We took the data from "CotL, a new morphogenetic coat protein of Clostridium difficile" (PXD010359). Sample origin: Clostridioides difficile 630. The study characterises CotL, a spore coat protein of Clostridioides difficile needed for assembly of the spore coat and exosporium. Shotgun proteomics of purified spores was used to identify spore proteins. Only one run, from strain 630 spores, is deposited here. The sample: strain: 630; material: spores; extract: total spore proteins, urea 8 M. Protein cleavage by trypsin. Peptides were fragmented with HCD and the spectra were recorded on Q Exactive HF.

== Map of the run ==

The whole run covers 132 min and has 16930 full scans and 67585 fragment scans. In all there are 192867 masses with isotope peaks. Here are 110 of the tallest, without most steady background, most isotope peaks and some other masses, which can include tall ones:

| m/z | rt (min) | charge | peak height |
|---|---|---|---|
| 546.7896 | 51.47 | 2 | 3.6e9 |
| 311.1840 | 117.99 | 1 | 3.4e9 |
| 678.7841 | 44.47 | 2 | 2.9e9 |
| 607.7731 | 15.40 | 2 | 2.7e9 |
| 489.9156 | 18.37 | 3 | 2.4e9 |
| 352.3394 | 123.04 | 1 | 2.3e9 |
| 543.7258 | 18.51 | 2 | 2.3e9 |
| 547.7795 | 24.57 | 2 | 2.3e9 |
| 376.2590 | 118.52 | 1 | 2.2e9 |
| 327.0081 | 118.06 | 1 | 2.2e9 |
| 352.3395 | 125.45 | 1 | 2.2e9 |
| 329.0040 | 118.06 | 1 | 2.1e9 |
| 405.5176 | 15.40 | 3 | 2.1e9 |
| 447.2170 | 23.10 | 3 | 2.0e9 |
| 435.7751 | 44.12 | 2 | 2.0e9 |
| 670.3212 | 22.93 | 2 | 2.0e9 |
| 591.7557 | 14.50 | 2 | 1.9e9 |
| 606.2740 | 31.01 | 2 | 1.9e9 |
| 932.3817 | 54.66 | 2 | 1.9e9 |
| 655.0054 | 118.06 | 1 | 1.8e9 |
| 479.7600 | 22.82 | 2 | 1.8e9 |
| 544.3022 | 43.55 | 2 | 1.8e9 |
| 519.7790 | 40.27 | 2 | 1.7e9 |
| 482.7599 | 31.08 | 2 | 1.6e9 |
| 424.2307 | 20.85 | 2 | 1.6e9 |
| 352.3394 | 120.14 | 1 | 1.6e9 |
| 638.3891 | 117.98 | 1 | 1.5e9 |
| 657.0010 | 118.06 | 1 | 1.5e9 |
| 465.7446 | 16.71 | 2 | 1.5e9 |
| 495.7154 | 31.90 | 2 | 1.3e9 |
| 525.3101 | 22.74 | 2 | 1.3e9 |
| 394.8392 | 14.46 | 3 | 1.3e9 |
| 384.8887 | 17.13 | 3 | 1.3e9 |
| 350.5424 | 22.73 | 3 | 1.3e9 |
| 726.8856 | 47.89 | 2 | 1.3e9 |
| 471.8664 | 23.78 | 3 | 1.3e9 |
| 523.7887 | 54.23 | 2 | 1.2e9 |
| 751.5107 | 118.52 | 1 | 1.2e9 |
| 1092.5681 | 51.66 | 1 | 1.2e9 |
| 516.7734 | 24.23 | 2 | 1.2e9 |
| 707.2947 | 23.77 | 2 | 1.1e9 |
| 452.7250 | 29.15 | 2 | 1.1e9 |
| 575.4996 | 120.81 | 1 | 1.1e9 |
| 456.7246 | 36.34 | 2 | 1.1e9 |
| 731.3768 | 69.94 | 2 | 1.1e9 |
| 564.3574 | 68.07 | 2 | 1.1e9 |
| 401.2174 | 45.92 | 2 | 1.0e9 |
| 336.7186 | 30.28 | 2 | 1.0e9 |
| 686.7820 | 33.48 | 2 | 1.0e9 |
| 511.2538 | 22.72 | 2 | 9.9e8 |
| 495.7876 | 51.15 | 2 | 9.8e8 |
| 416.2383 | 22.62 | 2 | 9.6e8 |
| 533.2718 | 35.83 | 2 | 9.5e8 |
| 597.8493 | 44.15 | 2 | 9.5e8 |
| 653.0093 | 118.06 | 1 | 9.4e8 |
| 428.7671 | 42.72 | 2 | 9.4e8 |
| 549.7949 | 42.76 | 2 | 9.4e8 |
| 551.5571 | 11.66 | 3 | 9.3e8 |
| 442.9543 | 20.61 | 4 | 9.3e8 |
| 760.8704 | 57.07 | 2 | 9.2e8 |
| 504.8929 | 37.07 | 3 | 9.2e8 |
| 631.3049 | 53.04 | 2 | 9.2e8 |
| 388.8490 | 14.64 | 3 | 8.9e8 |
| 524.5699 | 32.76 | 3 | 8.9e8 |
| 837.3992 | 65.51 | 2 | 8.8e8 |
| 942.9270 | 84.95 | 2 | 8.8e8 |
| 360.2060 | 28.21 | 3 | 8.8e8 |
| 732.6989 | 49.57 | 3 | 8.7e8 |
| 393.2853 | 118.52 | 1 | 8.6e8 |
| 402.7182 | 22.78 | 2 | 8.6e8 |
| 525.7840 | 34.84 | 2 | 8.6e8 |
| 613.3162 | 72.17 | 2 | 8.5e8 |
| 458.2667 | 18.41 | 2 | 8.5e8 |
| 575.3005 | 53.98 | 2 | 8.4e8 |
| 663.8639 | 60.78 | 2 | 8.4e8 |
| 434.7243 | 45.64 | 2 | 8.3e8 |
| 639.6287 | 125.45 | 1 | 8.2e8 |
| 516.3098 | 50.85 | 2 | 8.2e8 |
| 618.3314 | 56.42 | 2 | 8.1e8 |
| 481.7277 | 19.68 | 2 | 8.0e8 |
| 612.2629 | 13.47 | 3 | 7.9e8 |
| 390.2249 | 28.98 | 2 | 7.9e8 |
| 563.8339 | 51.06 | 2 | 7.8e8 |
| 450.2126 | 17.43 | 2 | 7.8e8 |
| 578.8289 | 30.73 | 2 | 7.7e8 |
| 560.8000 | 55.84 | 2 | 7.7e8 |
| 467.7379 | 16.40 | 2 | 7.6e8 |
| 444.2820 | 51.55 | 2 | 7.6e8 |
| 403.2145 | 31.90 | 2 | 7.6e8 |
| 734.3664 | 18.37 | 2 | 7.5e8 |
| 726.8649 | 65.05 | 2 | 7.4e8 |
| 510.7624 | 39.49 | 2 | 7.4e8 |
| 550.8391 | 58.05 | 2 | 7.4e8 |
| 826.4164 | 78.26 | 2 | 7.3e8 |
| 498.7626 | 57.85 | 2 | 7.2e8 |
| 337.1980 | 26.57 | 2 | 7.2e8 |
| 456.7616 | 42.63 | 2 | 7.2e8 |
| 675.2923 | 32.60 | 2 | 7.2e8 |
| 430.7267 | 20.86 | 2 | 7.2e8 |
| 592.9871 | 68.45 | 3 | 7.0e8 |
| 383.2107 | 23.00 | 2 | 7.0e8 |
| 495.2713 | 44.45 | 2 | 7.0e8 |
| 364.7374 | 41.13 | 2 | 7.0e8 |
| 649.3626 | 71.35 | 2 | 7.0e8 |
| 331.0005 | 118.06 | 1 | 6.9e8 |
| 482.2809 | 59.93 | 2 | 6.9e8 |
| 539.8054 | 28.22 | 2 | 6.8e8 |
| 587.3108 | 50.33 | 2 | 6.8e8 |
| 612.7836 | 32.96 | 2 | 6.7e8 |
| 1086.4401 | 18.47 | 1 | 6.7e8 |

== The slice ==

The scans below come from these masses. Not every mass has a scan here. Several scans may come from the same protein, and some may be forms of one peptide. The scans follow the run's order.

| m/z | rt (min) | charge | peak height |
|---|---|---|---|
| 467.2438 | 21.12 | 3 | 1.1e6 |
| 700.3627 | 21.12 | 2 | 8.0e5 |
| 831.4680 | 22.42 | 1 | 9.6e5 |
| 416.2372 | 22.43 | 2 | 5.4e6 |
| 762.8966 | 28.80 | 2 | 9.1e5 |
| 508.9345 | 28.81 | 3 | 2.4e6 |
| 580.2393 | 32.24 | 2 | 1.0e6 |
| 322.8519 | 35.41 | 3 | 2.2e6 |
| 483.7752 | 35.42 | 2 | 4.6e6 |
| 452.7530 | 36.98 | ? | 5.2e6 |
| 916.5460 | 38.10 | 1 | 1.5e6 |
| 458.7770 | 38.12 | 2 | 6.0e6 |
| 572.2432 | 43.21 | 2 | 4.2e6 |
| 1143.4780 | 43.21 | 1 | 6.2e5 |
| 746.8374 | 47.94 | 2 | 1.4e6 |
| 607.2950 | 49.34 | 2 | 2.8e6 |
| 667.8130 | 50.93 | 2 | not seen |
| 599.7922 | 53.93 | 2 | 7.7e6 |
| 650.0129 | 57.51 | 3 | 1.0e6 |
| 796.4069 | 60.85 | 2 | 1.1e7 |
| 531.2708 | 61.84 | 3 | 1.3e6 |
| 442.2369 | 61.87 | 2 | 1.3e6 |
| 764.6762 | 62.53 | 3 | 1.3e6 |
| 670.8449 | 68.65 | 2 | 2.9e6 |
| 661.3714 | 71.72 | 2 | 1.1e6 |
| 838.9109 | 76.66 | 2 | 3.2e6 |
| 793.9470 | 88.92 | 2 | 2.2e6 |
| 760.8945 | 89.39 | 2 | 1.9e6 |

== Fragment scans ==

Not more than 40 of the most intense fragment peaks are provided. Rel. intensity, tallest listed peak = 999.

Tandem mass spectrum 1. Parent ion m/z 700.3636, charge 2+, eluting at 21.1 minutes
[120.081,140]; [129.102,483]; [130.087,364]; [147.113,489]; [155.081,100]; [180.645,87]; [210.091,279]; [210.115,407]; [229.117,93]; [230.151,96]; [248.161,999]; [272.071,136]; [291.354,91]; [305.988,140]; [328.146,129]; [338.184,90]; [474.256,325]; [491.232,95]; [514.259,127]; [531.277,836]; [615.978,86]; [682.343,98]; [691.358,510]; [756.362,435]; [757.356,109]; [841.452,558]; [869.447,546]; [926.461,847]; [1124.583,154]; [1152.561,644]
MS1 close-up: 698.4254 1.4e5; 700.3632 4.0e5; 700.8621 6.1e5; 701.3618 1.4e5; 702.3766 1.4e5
Matched peaks:
147.113,y1
248.161,y2
474.256,y4
531.277,y5
514.259,b4
756.362,b6
869.447,b7
926.461,b8
1152.561,b10
129.102,y1-18
130.087,y1-17
230.151,y2-18
841.452,a7
691.358,parent-18^2
155.081,int(GP)
229.117,int(VE)
Plausible peptides:
* ERVEQNIGPETK: 0.99
Protein: ATP-dependent DNA helicase PcrA (pcrA, Q18D66)

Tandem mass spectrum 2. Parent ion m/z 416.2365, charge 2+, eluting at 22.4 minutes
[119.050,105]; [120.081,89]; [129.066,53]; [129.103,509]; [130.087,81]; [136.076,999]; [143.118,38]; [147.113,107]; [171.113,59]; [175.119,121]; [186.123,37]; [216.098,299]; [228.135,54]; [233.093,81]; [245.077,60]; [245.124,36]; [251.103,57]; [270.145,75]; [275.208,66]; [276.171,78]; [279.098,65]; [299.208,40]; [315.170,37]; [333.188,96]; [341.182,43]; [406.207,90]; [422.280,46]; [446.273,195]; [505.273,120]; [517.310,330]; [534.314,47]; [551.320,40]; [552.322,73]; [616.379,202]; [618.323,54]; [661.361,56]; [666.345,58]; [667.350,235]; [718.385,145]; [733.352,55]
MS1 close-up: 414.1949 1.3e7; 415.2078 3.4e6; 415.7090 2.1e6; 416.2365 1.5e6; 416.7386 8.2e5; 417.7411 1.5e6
Matched peaks:
175.119,y1
333.188,y3
446.273,y4
517.310,y5
616.379,y6
216.098,b2
315.170,b3
245.124,y2-17
Plausible peptides:
* TNVAIASR: 0.99
Protein: ATP-dependent DNA helicase PcrA (pcrA, Q18D66)

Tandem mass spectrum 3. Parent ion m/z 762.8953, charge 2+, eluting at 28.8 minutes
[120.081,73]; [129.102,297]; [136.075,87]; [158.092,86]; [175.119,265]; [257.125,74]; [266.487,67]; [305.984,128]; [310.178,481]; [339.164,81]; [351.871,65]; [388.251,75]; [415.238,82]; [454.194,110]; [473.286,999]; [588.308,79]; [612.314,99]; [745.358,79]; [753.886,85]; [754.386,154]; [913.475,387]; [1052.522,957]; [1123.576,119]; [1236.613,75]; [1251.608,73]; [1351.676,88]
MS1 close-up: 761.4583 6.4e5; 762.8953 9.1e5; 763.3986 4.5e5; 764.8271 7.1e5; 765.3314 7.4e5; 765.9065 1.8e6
Matched peaks:
175.119,y1
473.286,y4
588.308,y5
913.475,y8
257.125,b3
612.314,b6
1052.522,b10
1236.613,b12
1123.576,y10-17
158.092,a2
753.886,parent-18^2
754.386,parent-17^2
Plausible peptides:
* ANAQARPVEDALNR: 0.90
Protein: ATP-dependent DNA helicase PcrA (pcrA, Q18D66)

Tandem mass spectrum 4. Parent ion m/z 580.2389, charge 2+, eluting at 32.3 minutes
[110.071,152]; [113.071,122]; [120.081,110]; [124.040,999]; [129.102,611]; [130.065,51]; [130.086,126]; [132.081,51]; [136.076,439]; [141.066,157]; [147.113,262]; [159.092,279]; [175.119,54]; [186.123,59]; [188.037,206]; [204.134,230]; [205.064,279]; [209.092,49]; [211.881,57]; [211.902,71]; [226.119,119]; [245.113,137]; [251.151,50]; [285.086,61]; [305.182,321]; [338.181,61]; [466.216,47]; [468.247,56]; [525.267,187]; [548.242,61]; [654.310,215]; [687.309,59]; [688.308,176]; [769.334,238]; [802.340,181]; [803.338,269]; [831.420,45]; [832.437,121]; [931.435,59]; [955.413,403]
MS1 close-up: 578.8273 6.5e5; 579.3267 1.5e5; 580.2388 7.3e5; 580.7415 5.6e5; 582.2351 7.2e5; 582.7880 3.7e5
Matched peaks:
147.113,y1
204.134,y2
305.182,y3
468.247,y4
525.267,y5
654.310,y6
769.334,y7
955.413,y8
205.064,b2
129.102,y1-18
130.086,y1-17
186.123,y2-18
141.066,b2-64
548.242,parent-64^2
136.076,Y immonium
159.092,W immonium
Plausible peptides:
* GM(ox)WDEGYTGK: 0.99
Protein: Intracellular serine protease (isp, Q187W2)

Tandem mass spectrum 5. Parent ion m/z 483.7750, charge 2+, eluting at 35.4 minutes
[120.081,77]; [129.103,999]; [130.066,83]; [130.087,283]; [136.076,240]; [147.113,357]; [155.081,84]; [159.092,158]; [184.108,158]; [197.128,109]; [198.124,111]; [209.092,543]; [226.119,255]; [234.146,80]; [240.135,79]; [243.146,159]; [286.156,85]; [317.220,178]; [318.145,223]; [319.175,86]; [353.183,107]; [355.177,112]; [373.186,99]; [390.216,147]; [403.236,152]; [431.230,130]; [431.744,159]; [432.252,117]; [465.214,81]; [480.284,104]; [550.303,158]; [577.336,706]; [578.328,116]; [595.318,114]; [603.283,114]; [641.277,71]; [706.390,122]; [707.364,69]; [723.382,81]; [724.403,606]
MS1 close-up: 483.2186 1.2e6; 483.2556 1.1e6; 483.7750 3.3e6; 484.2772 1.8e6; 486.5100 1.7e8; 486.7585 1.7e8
Matched peaks:
147.113,y1
317.220,y3
480.284,y4
577.336,y5
724.403,y6
243.146,b2
390.216,b3
129.103,y1-18
130.087,y1-17
226.119,b2-17
373.186,b3-17
318.145,int(PYG)
431.230,int(PYGI)
465.214,int(FPYG)
120.081,F immonium
136.076,Y immonium
Plausible peptides:
* NKFPYGIK: 0.99
Protein: Intracellular serine protease (isp, Q187W2)

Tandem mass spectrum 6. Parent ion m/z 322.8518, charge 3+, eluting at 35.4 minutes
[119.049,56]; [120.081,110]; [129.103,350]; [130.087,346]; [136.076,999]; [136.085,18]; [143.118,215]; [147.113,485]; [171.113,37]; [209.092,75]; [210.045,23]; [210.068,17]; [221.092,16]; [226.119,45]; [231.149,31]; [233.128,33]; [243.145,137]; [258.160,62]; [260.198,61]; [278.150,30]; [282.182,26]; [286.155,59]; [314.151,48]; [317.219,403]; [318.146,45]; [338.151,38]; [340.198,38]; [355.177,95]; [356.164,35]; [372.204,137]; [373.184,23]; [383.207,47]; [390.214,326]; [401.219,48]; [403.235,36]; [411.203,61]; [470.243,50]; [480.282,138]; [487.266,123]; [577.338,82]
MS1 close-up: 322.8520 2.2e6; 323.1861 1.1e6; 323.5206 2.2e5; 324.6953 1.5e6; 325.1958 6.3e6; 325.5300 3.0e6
The same neutral mass as scan 5, in a different charge state and at about the same time. The peaks in common include scan 5's b2, b3, y1, y3, y4 and y5.
Matched peaks:
147.113,y1
260.198,y2
317.219,y3
480.282,y4
577.338,y5
243.145,b2
390.214,b3
487.266,b4
129.103,y1-18
130.087,y1-17
226.119,b2-17
372.204,b3-18
373.184,b3-17
470.243,b4-17
143.118,int(GI-28)
171.113,int(GI)
221.092,int(YG)
318.146,int(PYG)
120.081,F immonium
136.076,Y immonium
Plausible peptides:
* NKFPYGIK: 0.99
Protein: Intracellular serine protease (isp, Q187W2)

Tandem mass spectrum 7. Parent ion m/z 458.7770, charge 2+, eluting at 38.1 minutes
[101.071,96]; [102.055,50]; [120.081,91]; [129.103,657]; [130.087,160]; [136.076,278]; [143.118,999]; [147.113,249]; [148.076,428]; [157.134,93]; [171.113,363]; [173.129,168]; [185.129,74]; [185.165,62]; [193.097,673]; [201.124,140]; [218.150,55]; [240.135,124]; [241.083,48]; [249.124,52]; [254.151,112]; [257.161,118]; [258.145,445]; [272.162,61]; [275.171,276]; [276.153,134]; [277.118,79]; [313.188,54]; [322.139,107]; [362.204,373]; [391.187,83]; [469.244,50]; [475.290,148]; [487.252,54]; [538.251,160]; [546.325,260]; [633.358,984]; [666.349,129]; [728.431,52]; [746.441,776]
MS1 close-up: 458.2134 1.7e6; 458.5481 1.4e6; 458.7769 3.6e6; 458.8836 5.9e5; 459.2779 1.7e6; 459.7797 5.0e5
Matched peaks:
147.113,y1
218.150,y2
275.171,y3
362.204,y4
475.290,y5
546.325,y6
633.358,y7
746.441,y8
171.113,b2
129.103,y1-18
130.087,y1-17
201.124,y2-17
257.161,y3-18
258.145,y3-17
728.431,y8-18
143.118,a2
157.134,int(AI-28)
185.129,int(AI)
254.151,int(ISA-18)
272.162,int(ISA)
Plausible peptides:
* AVISAISGAK: 0.99
Protein: ATP-dependent DNA helicase PcrA (pcrA, Q18D66)

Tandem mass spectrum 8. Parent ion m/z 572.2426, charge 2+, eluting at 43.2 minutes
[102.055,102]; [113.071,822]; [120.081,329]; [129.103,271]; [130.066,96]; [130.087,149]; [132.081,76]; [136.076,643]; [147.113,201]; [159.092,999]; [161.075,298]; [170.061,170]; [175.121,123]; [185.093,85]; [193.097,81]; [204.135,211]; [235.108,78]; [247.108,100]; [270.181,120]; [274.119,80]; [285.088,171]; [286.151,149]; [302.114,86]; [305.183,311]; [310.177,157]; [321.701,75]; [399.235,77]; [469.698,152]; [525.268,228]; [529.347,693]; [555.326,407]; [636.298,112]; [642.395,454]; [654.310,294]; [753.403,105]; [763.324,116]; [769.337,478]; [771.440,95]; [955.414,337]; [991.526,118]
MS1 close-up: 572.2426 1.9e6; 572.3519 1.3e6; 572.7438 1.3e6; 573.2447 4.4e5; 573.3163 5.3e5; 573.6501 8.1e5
Relative to scan 4, this peptide measures about 15.99 Da lighter. The peaks in common include that scan's y1, y2, y3, y5, y6, y7 and y8.
Matched peaks:
147.113,y1
204.135,y2
305.183,y3
525.268,y5
654.310,y6
769.337,y7
955.414,y8
129.103,y1-18
130.087,y1-17
636.298,y6-18
469.698,y8-17^2
161.075,a2
274.119,int(WD-28)
302.114,int(WD)
102.055,E immonium
136.076,Y immonium
159.092,W immonium
Plausible peptides:
* GMWDEGYTGK: 0.99
Protein: Intracellular serine protease (isp, Q187W2)

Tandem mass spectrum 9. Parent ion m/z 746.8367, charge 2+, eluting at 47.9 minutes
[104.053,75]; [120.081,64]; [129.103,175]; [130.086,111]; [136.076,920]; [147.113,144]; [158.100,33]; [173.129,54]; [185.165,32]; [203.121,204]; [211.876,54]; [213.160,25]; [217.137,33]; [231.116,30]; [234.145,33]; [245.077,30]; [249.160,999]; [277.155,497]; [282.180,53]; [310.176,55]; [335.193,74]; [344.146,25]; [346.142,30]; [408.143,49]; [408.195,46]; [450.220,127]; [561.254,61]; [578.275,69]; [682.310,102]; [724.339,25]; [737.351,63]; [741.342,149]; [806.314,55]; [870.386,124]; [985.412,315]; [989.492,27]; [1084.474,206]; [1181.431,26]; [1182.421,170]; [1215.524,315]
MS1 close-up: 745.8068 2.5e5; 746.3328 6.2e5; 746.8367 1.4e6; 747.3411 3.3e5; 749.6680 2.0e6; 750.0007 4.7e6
Matched peaks:
147.113,y1
234.145,y2
335.193,y3
450.220,y4
578.275,y5
741.342,y6
870.386,y7
985.412,y8
1084.474,y9
1215.524,y10
277.155,b2
408.195,b3
129.103,y1-18
130.086,y1-17
561.254,y5-17
249.160,a2
203.121,int(MV-28)
231.116,int(MV)
245.077,int(DE)
344.146,int(VDE)
346.142,int(MVD)
408.143,int(DEY)
104.053,M immonium
136.076,Y immonium
Plausible peptides:
* YIMVDEYQDTSK with an M+1 precursor: 0.99
Protein: ATP-dependent DNA helicase PcrA (pcrA, Q18D66)

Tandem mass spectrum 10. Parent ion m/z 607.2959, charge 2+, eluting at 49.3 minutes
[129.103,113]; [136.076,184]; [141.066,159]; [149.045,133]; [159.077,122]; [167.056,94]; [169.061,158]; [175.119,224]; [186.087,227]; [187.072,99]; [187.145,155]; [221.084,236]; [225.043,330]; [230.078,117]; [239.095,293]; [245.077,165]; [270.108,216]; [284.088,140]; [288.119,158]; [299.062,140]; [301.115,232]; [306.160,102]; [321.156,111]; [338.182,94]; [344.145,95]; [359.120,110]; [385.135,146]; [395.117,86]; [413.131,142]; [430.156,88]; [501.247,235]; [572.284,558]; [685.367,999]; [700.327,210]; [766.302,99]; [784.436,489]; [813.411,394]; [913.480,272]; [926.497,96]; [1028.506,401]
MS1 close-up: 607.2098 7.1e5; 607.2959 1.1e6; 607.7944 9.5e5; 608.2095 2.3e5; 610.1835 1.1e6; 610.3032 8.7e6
Matched peaks:
175.119,y1
338.182,y2
501.247,y3
572.284,y4
685.367,y5
784.436,y6
913.480,y7
1028.506,y8
186.087,b2
301.115,b3
430.156,b4
321.156,y2-17
169.061,b2-17
284.088,b3-17
413.131,b4-17
230.078,int(ND)
245.077,int(DE)
344.145,int(DEV)
359.120,int(NDE)
136.076,Y immonium
Plausible peptides:
* ANDEVLAYYR: 0.99
Protein: ATP-dependent DNA helicase PcrA (pcrA, Q18D66)

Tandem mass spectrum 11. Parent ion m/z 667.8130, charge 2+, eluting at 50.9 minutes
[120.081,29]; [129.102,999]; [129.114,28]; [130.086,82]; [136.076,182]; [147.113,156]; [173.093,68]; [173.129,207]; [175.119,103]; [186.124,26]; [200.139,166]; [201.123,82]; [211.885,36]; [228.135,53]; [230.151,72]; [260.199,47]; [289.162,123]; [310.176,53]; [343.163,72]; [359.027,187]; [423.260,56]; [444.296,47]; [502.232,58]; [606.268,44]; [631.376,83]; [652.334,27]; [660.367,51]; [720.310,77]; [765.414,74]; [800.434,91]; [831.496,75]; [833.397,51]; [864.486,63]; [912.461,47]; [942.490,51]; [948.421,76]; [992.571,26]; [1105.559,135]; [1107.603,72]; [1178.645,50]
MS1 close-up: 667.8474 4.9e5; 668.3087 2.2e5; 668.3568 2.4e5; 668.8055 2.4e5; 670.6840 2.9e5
Matched peaks:
175.119,y1
289.162,y2
606.268,y5
720.310,y6
833.397,y7
948.421,y8
502.232,b4
120.081,F immonium
129.114,R immonium
Plausible peptides:
* (pyro)-QFKDINMADNR: 0.90
Protein: ATP-dependent DNA helicase PcrA (pcrA, Q18D66)

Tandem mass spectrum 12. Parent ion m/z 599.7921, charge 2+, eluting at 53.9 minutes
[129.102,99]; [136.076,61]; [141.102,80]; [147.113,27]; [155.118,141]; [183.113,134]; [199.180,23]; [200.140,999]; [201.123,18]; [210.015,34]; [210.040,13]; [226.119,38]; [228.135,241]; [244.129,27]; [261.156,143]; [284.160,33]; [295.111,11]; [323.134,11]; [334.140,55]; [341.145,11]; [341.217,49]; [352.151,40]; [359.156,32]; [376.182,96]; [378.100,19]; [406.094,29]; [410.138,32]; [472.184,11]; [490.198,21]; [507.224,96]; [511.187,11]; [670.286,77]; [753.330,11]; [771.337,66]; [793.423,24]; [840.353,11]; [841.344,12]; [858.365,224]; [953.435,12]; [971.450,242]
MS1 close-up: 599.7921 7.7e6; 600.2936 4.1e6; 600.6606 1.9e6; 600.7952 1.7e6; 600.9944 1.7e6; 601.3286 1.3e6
Matched peaks:
147.113,y1
261.156,y2
376.182,y3
507.224,y4
670.286,y5
771.337,y6
858.365,y7
971.450,y8
228.135,b2
341.217,b3
129.102,y1-18
244.129,y2-17
359.156,y3-17
490.198,y4-17
753.330,y6-18
840.353,y7-18
841.344,y7-17
953.435,y8-18
200.140,a2
183.113,int(IS-18)
201.123,int(IS)
295.111,int(YM)
334.140,int(STY-18)
352.151,int(STY)
410.138,int(YMD)
511.187,int(TYMD)
136.076,Y immonium
Plausible peptides:
* NIISTYMDNK: 0.99
Protein: Intracellular serine protease (isp, Q187W2)

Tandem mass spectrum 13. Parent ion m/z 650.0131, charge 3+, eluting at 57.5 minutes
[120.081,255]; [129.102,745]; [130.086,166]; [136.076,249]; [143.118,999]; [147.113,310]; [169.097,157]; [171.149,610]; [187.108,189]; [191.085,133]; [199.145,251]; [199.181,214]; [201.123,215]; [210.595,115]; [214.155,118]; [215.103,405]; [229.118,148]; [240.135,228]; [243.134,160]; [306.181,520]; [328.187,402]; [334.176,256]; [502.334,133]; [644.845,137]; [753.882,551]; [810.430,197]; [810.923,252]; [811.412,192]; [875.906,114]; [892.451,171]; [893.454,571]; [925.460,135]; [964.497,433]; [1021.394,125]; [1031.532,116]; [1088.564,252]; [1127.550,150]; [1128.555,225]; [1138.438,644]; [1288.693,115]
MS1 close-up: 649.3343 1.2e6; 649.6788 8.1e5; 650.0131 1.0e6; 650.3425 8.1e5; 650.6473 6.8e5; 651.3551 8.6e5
Matched peaks:
147.113,y1
502.334,y4
1088.564,y10
1288.693,y12
644.845,y12^2
753.882,y14^2
810.430,y15^2
215.103,b2
328.187,b3
129.102,y1-18
130.086,y1-17
892.451,b17-17^2
187.108,a2
Plausible peptides:
* VDIISMSLGGNKDDKNLK with an M+1 precursor: 0.90
Protein: Intracellular serine protease (isp, Q187W2)

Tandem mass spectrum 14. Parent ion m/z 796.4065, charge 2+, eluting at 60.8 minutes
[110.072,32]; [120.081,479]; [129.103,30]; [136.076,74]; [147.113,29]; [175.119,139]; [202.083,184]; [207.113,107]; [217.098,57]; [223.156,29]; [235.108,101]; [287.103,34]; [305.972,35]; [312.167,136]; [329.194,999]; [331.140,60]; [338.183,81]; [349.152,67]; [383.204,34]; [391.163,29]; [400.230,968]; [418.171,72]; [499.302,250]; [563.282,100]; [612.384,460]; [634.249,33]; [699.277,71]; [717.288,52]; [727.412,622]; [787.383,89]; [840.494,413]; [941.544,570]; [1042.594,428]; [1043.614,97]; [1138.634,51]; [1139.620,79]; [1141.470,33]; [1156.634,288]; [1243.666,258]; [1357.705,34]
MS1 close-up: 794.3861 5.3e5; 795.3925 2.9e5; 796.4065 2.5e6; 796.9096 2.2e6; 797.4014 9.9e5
Matched peaks:
175.119,y1
329.194,y3
400.230,y4
499.302,y5
612.384,y6
727.412,y7
840.494,y8
941.544,y9
1042.594,y10
1156.634,y11
1243.666,y12
1357.705,y13
235.108,b2
349.152,b3
312.167,y3-17
383.204,y4-17
217.098,b2-18
331.140,b3-18
418.171,b4-18
634.249,b6-17
207.113,a2
202.083,int(SN)
120.081,F immonium
Plausible peptides:
* FSNSNTTIDLVAPGR: 0.99
Protein: Intracellular serine protease (isp, Q187W2)

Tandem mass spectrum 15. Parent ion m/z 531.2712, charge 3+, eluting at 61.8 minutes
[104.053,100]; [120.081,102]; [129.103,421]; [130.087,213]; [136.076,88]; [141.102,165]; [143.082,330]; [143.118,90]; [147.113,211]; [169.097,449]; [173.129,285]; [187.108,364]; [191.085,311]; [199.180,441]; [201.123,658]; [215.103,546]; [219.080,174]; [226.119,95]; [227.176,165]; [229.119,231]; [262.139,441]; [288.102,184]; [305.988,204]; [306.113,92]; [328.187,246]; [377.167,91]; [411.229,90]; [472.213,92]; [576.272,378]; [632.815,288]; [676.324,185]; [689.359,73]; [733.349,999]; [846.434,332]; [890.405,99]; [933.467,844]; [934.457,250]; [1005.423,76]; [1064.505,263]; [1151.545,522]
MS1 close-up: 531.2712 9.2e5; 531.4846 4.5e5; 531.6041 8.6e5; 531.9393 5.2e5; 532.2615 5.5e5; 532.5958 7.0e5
Matched peaks:
147.113,y1
262.139,y2
377.167,y3
676.324,y6
733.349,y7
846.434,y8
933.467,y9
1064.505,y10
1151.545,y11
576.272,y11^2
632.815,y12^2
689.359,y13^2
215.103,b2
328.187,b3
129.103,y1-18
130.087,y1-17
187.108,a2
173.129,int(IS-28)
191.085,int(SM-28)
199.180,int(II-28)
201.123,int(IS)
219.080,int(SM)
227.176,int(II)
229.119,int(DI)
288.102,int(SMS-18)
306.113,int(SMS)
104.053,M immonium
Plausible peptides:
* VDIISMSLGGNKDDK: 0.99
Protein: Intracellular serine protease (isp, Q187W2)

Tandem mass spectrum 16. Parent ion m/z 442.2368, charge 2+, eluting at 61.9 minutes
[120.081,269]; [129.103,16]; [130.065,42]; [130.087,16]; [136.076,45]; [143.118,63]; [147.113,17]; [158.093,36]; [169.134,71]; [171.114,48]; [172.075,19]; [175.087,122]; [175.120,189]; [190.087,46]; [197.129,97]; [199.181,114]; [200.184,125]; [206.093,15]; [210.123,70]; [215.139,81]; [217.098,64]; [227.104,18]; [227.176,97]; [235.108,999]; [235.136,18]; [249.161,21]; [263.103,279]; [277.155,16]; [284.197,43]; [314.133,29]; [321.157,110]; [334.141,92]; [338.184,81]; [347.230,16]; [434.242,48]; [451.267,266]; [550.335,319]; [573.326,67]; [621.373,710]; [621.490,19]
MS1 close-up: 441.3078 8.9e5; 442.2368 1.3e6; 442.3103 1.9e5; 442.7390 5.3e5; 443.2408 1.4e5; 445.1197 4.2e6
Matched peaks:
175.120,y1
338.184,y2
451.267,y3
550.335,y4
621.373,y5
263.103,b2
334.141,b3
158.093,y1-17
321.157,y2-17
434.242,y3-17
235.108,a2
143.118,int(AV-28)
171.114,int(AV)
249.161,int(LY-28)
277.155,int(LY)
284.197,int(AVL)
120.081,F immonium
136.076,Y immonium
Plausible peptides:
* DFAVLYR: 0.90
* DFAVIYR: 0.10
The I/L forms fit the peaks equally well.
Protein: ATP-dependent DNA helicase PcrA (pcrA, Q18D66)

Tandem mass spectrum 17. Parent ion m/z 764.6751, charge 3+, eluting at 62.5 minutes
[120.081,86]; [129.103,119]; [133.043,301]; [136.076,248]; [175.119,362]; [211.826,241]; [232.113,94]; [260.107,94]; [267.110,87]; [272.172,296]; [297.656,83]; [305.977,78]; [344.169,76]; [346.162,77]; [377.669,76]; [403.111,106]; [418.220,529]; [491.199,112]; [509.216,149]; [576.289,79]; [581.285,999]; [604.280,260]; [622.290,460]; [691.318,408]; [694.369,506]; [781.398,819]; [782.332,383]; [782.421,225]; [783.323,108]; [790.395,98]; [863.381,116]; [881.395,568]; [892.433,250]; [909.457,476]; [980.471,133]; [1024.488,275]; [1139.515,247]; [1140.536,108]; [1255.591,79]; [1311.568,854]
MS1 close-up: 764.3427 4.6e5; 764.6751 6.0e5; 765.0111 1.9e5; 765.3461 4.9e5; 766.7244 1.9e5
Matched peaks:
175.119,y1
418.220,y3
581.285,y4
694.369,y5
781.398,y6
909.457,y7
1024.488,y8
1139.515,y9
1311.568,y11
267.110,b2
509.216,b4
622.290,b5
782.332,b6
881.395,b7
980.471,b8
344.169,y2-17
892.433,y7-17
491.199,b4-18
604.280,b5-18
863.381,b7-18
232.113,int(C(cam)V-28)
260.107,int(C(cam)V)
403.111,int(GDDD)
133.043,C(cam) immonium
136.076,Y immonium
Plausible peptides:
* EHQNIC(cam)VVGDDDQSIYGWR with an M+1 precursor: 0.99
Protein: ATP-dependent DNA helicase PcrA (pcrA, Q18D66)

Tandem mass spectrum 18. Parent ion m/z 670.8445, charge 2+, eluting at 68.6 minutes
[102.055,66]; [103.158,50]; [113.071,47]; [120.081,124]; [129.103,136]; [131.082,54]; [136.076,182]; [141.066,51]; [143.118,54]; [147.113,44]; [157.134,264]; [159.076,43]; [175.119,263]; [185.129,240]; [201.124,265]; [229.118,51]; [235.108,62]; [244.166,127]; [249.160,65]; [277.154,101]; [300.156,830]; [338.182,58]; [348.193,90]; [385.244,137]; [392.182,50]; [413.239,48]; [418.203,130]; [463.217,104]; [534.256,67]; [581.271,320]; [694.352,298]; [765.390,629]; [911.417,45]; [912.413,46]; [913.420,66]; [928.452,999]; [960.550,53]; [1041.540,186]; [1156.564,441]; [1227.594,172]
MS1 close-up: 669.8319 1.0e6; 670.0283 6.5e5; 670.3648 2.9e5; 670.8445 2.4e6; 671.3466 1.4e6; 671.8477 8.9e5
Matched peaks:
175.119,y1
418.203,y3
581.271,y4
694.352,y5
765.390,y6
928.452,y7
1041.540,y8
1156.564,y9
1227.594,y10
185.129,b2
300.156,b3
413.239,b4
911.417,y7-17
157.134,a2
385.244,a4
201.124,int(DI-28)
229.118,int(DI)
235.108,int(YA)
249.160,int(IY-28)
277.154,int(IY)
348.193,int(IYA)
392.182,int(DIY)
463.217,int(ADIY)
136.076,Y immonium
912.413,y7-17 iso1
Plausible peptides:
* IADIYALYQDR: 0.99
Protein: ATP-dependent DNA helicase PcrA (pcrA, Q18D66)

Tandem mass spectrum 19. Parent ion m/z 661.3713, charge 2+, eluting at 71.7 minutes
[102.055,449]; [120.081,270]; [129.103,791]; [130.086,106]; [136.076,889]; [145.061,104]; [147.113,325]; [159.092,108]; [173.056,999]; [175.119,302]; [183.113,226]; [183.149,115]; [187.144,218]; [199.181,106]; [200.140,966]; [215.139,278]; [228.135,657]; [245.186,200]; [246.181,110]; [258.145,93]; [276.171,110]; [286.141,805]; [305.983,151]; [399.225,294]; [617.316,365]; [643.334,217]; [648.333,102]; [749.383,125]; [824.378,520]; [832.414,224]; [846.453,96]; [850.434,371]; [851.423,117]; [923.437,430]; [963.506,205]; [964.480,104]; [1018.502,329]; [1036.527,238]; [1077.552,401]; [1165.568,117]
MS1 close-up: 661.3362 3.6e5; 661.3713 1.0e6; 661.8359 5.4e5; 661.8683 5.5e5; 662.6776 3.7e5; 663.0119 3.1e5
Matched peaks:
245.186,y2
228.135,b2
648.333,b5
749.383,b6
850.434,b7
963.506,b8
1077.552,b9
832.414,b7-18
200.140,a2
102.055,E immonium
136.076,Y immonium
Plausible peptides:
* INKEYTTLNIL: 0.99
Protein: ATP-dependent DNA helicase PcrA (pcrA, Q18D66)

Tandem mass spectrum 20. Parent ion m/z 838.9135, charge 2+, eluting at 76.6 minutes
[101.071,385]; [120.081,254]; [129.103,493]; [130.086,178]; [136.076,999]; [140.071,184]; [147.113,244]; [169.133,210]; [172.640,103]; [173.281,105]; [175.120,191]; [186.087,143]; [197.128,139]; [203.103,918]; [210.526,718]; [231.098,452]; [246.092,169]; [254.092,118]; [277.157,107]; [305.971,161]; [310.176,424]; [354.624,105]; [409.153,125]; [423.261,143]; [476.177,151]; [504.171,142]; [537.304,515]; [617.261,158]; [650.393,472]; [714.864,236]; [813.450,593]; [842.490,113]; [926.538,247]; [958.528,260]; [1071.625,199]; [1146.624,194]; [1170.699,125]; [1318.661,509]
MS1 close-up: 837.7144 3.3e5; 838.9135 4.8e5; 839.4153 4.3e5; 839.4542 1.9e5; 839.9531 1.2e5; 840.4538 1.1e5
Matched peaks:
147.113,y1
310.176,y2
423.261,y3
537.304,y4
650.393,y5
813.450,y6
926.538,y7
1146.624,y9
1318.661,y11
231.098,b2
129.103,y1-18
130.086,y1-17
203.103,a2
186.087,int(QG)
277.157,int(YL)
101.071,Q immonium
136.076,Y immonium
Plausible peptides:
* TEQGN(deam)GYLYLNLYK: 0.90
Protein: Intracellular serine protease (isp, Q187W2)

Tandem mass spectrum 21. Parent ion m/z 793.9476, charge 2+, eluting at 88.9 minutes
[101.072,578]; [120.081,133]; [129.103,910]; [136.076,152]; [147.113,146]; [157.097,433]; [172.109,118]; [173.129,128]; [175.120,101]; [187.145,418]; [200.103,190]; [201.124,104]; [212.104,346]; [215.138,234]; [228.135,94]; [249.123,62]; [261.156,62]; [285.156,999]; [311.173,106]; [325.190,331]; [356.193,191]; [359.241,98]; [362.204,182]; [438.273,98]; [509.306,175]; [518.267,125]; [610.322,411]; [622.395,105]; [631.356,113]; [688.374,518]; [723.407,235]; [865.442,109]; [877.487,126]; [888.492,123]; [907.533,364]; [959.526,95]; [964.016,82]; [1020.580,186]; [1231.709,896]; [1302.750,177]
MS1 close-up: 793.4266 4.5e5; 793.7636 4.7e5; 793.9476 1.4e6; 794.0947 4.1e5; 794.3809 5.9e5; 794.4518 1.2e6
Matched peaks:
147.113,y1
261.156,y2
362.204,y3
610.322,y5
723.407,y6
907.533,y8
1231.709,y11
1302.750,y12
157.097,b2
285.156,b3
356.193,b4
129.103,a2
172.109,int(QA-28)
187.145,int(IT-28)
200.103,int(QA)
212.104,int(PN)
215.138,int(IT)
228.135,int(VQ)
249.123,int(TF)
325.190,int(PNI)
438.273,int(PNIL)
509.306,int(PNILA)
622.395,int(PNILAI)
101.072,Q immonium
120.081,F immonium
Plausible peptides:
* GVQAPNILAITFTNK: 0.99
Protein: ATP-dependent DNA helicase PcrA (pcrA, Q18D66)

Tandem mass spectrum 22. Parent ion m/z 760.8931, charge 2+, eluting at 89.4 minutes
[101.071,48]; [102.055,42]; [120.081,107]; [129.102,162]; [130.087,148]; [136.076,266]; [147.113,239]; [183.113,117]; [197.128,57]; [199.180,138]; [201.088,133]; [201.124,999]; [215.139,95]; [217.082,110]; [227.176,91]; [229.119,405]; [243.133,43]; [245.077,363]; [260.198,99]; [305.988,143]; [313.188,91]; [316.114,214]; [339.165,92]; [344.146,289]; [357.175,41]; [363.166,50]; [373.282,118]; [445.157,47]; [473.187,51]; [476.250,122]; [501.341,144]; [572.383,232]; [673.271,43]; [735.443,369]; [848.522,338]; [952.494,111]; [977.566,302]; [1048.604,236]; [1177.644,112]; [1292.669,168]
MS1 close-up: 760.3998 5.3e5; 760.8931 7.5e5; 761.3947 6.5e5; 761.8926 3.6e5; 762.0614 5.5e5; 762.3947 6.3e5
Matched peaks:
147.113,y1
260.198,y2
373.282,y3
501.341,y4
572.383,y5
735.443,y6
848.522,y7
977.566,y8
1048.604,y9
1177.644,y10
1292.669,y11
229.119,b2
344.146,b3
473.187,b4
673.271,b6
129.102,y1-18
130.087,y1-17
201.124,a2
199.180,int(LI-28)
201.088,int(EA)
215.139,int(EL-28)
217.082,int(DE-28)
227.176,int(LI)
243.133,int(EL)
245.077,int(DE)
313.188,int(AQL)
316.114,int(DEA)
363.166,int(YAQ)
445.157,int(DEAE)
476.250,int(LYAQ)
101.071,Q immonium
102.055,E immonium
136.076,Y immonium
Plausible peptides:
* DLDEAELYAQLIK: 0.99
Protein: Intracellular serine protease (isp, Q187W2)

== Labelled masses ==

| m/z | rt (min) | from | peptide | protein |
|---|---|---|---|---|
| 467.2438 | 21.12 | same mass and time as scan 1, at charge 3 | ERVEQNIGPETK | pcrA |
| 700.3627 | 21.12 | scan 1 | ERVEQNIGPETK | pcrA |
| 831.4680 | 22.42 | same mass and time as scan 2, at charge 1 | TNVAIASR | pcrA |
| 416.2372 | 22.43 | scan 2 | TNVAIASR | pcrA |
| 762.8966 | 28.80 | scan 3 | ANAQARPVEDALNR | pcrA |
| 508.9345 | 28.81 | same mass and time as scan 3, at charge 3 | ANAQARPVEDALNR | pcrA |
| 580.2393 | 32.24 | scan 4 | GM(ox)WDEGYTGK | isp |
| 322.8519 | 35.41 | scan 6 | NKFPYGIK | isp |
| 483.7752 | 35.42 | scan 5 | NKFPYGIK | isp |
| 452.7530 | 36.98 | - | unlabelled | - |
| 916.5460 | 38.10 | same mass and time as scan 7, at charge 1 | AVISAISGAK | pcrA |
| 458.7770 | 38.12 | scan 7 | AVISAISGAK | pcrA |
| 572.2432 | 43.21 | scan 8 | GMWDEGYTGK | isp |
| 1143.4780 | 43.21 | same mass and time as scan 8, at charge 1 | GMWDEGYTGK | isp |
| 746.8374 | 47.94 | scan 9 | YIMVDEYQDTSK with an M+1 precursor | pcrA |
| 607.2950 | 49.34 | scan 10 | ANDEVLAYYR | pcrA |
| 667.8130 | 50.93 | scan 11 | (pyro)-QFKDINMADNR | pcrA |
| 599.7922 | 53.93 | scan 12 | NIISTYMDNK | isp |
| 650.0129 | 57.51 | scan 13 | VDIISMSLGGNKDDKNLK with an M+1 precursor | isp |
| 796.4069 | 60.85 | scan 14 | FSNSNTTIDLVAPGR | isp |
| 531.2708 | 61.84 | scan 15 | VDIISMSLGGNKDDK | isp |
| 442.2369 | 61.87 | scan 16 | DFAVLYR | pcrA |
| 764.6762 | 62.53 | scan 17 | EHQNIC(cam)VVGDDDQSIYGWR with an M+1 precursor | pcrA |
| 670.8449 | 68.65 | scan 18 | IADIYALYQDR | pcrA |
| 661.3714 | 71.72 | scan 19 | INKEYTTLNIL | pcrA |
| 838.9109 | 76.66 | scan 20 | TEQGN(deam)GYLYLNLYK | isp |
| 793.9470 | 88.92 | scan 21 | GVQAPNILAITFTNK | pcrA |
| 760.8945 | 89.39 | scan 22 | DLDEAELYAQLIK | isp |

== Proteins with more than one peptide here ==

- Scans 1, 2, 3, 7, 9, 10, 11, 16, 17, 18, 19 and 21: 12 peptides of ATP-dependent DNA helicase PcrA (pcrA, Q18D66). These scans cover residues 47-61, 68-79, 137-146, 154-164, 168-178, 200-209, 214-225, 237-255, 348-368, 635-642 and 744-754 of its 754 residues.
- Scans 4, 5, 6, 8, 12, 13, 14, 15, 20 and 22: 8 peptides of Intracellular serine protease (isp, Q187W2). These scans cover residues 22-29, 35-44, 144-161, 215-239, 271-283 and 293-306 of its 313 residues.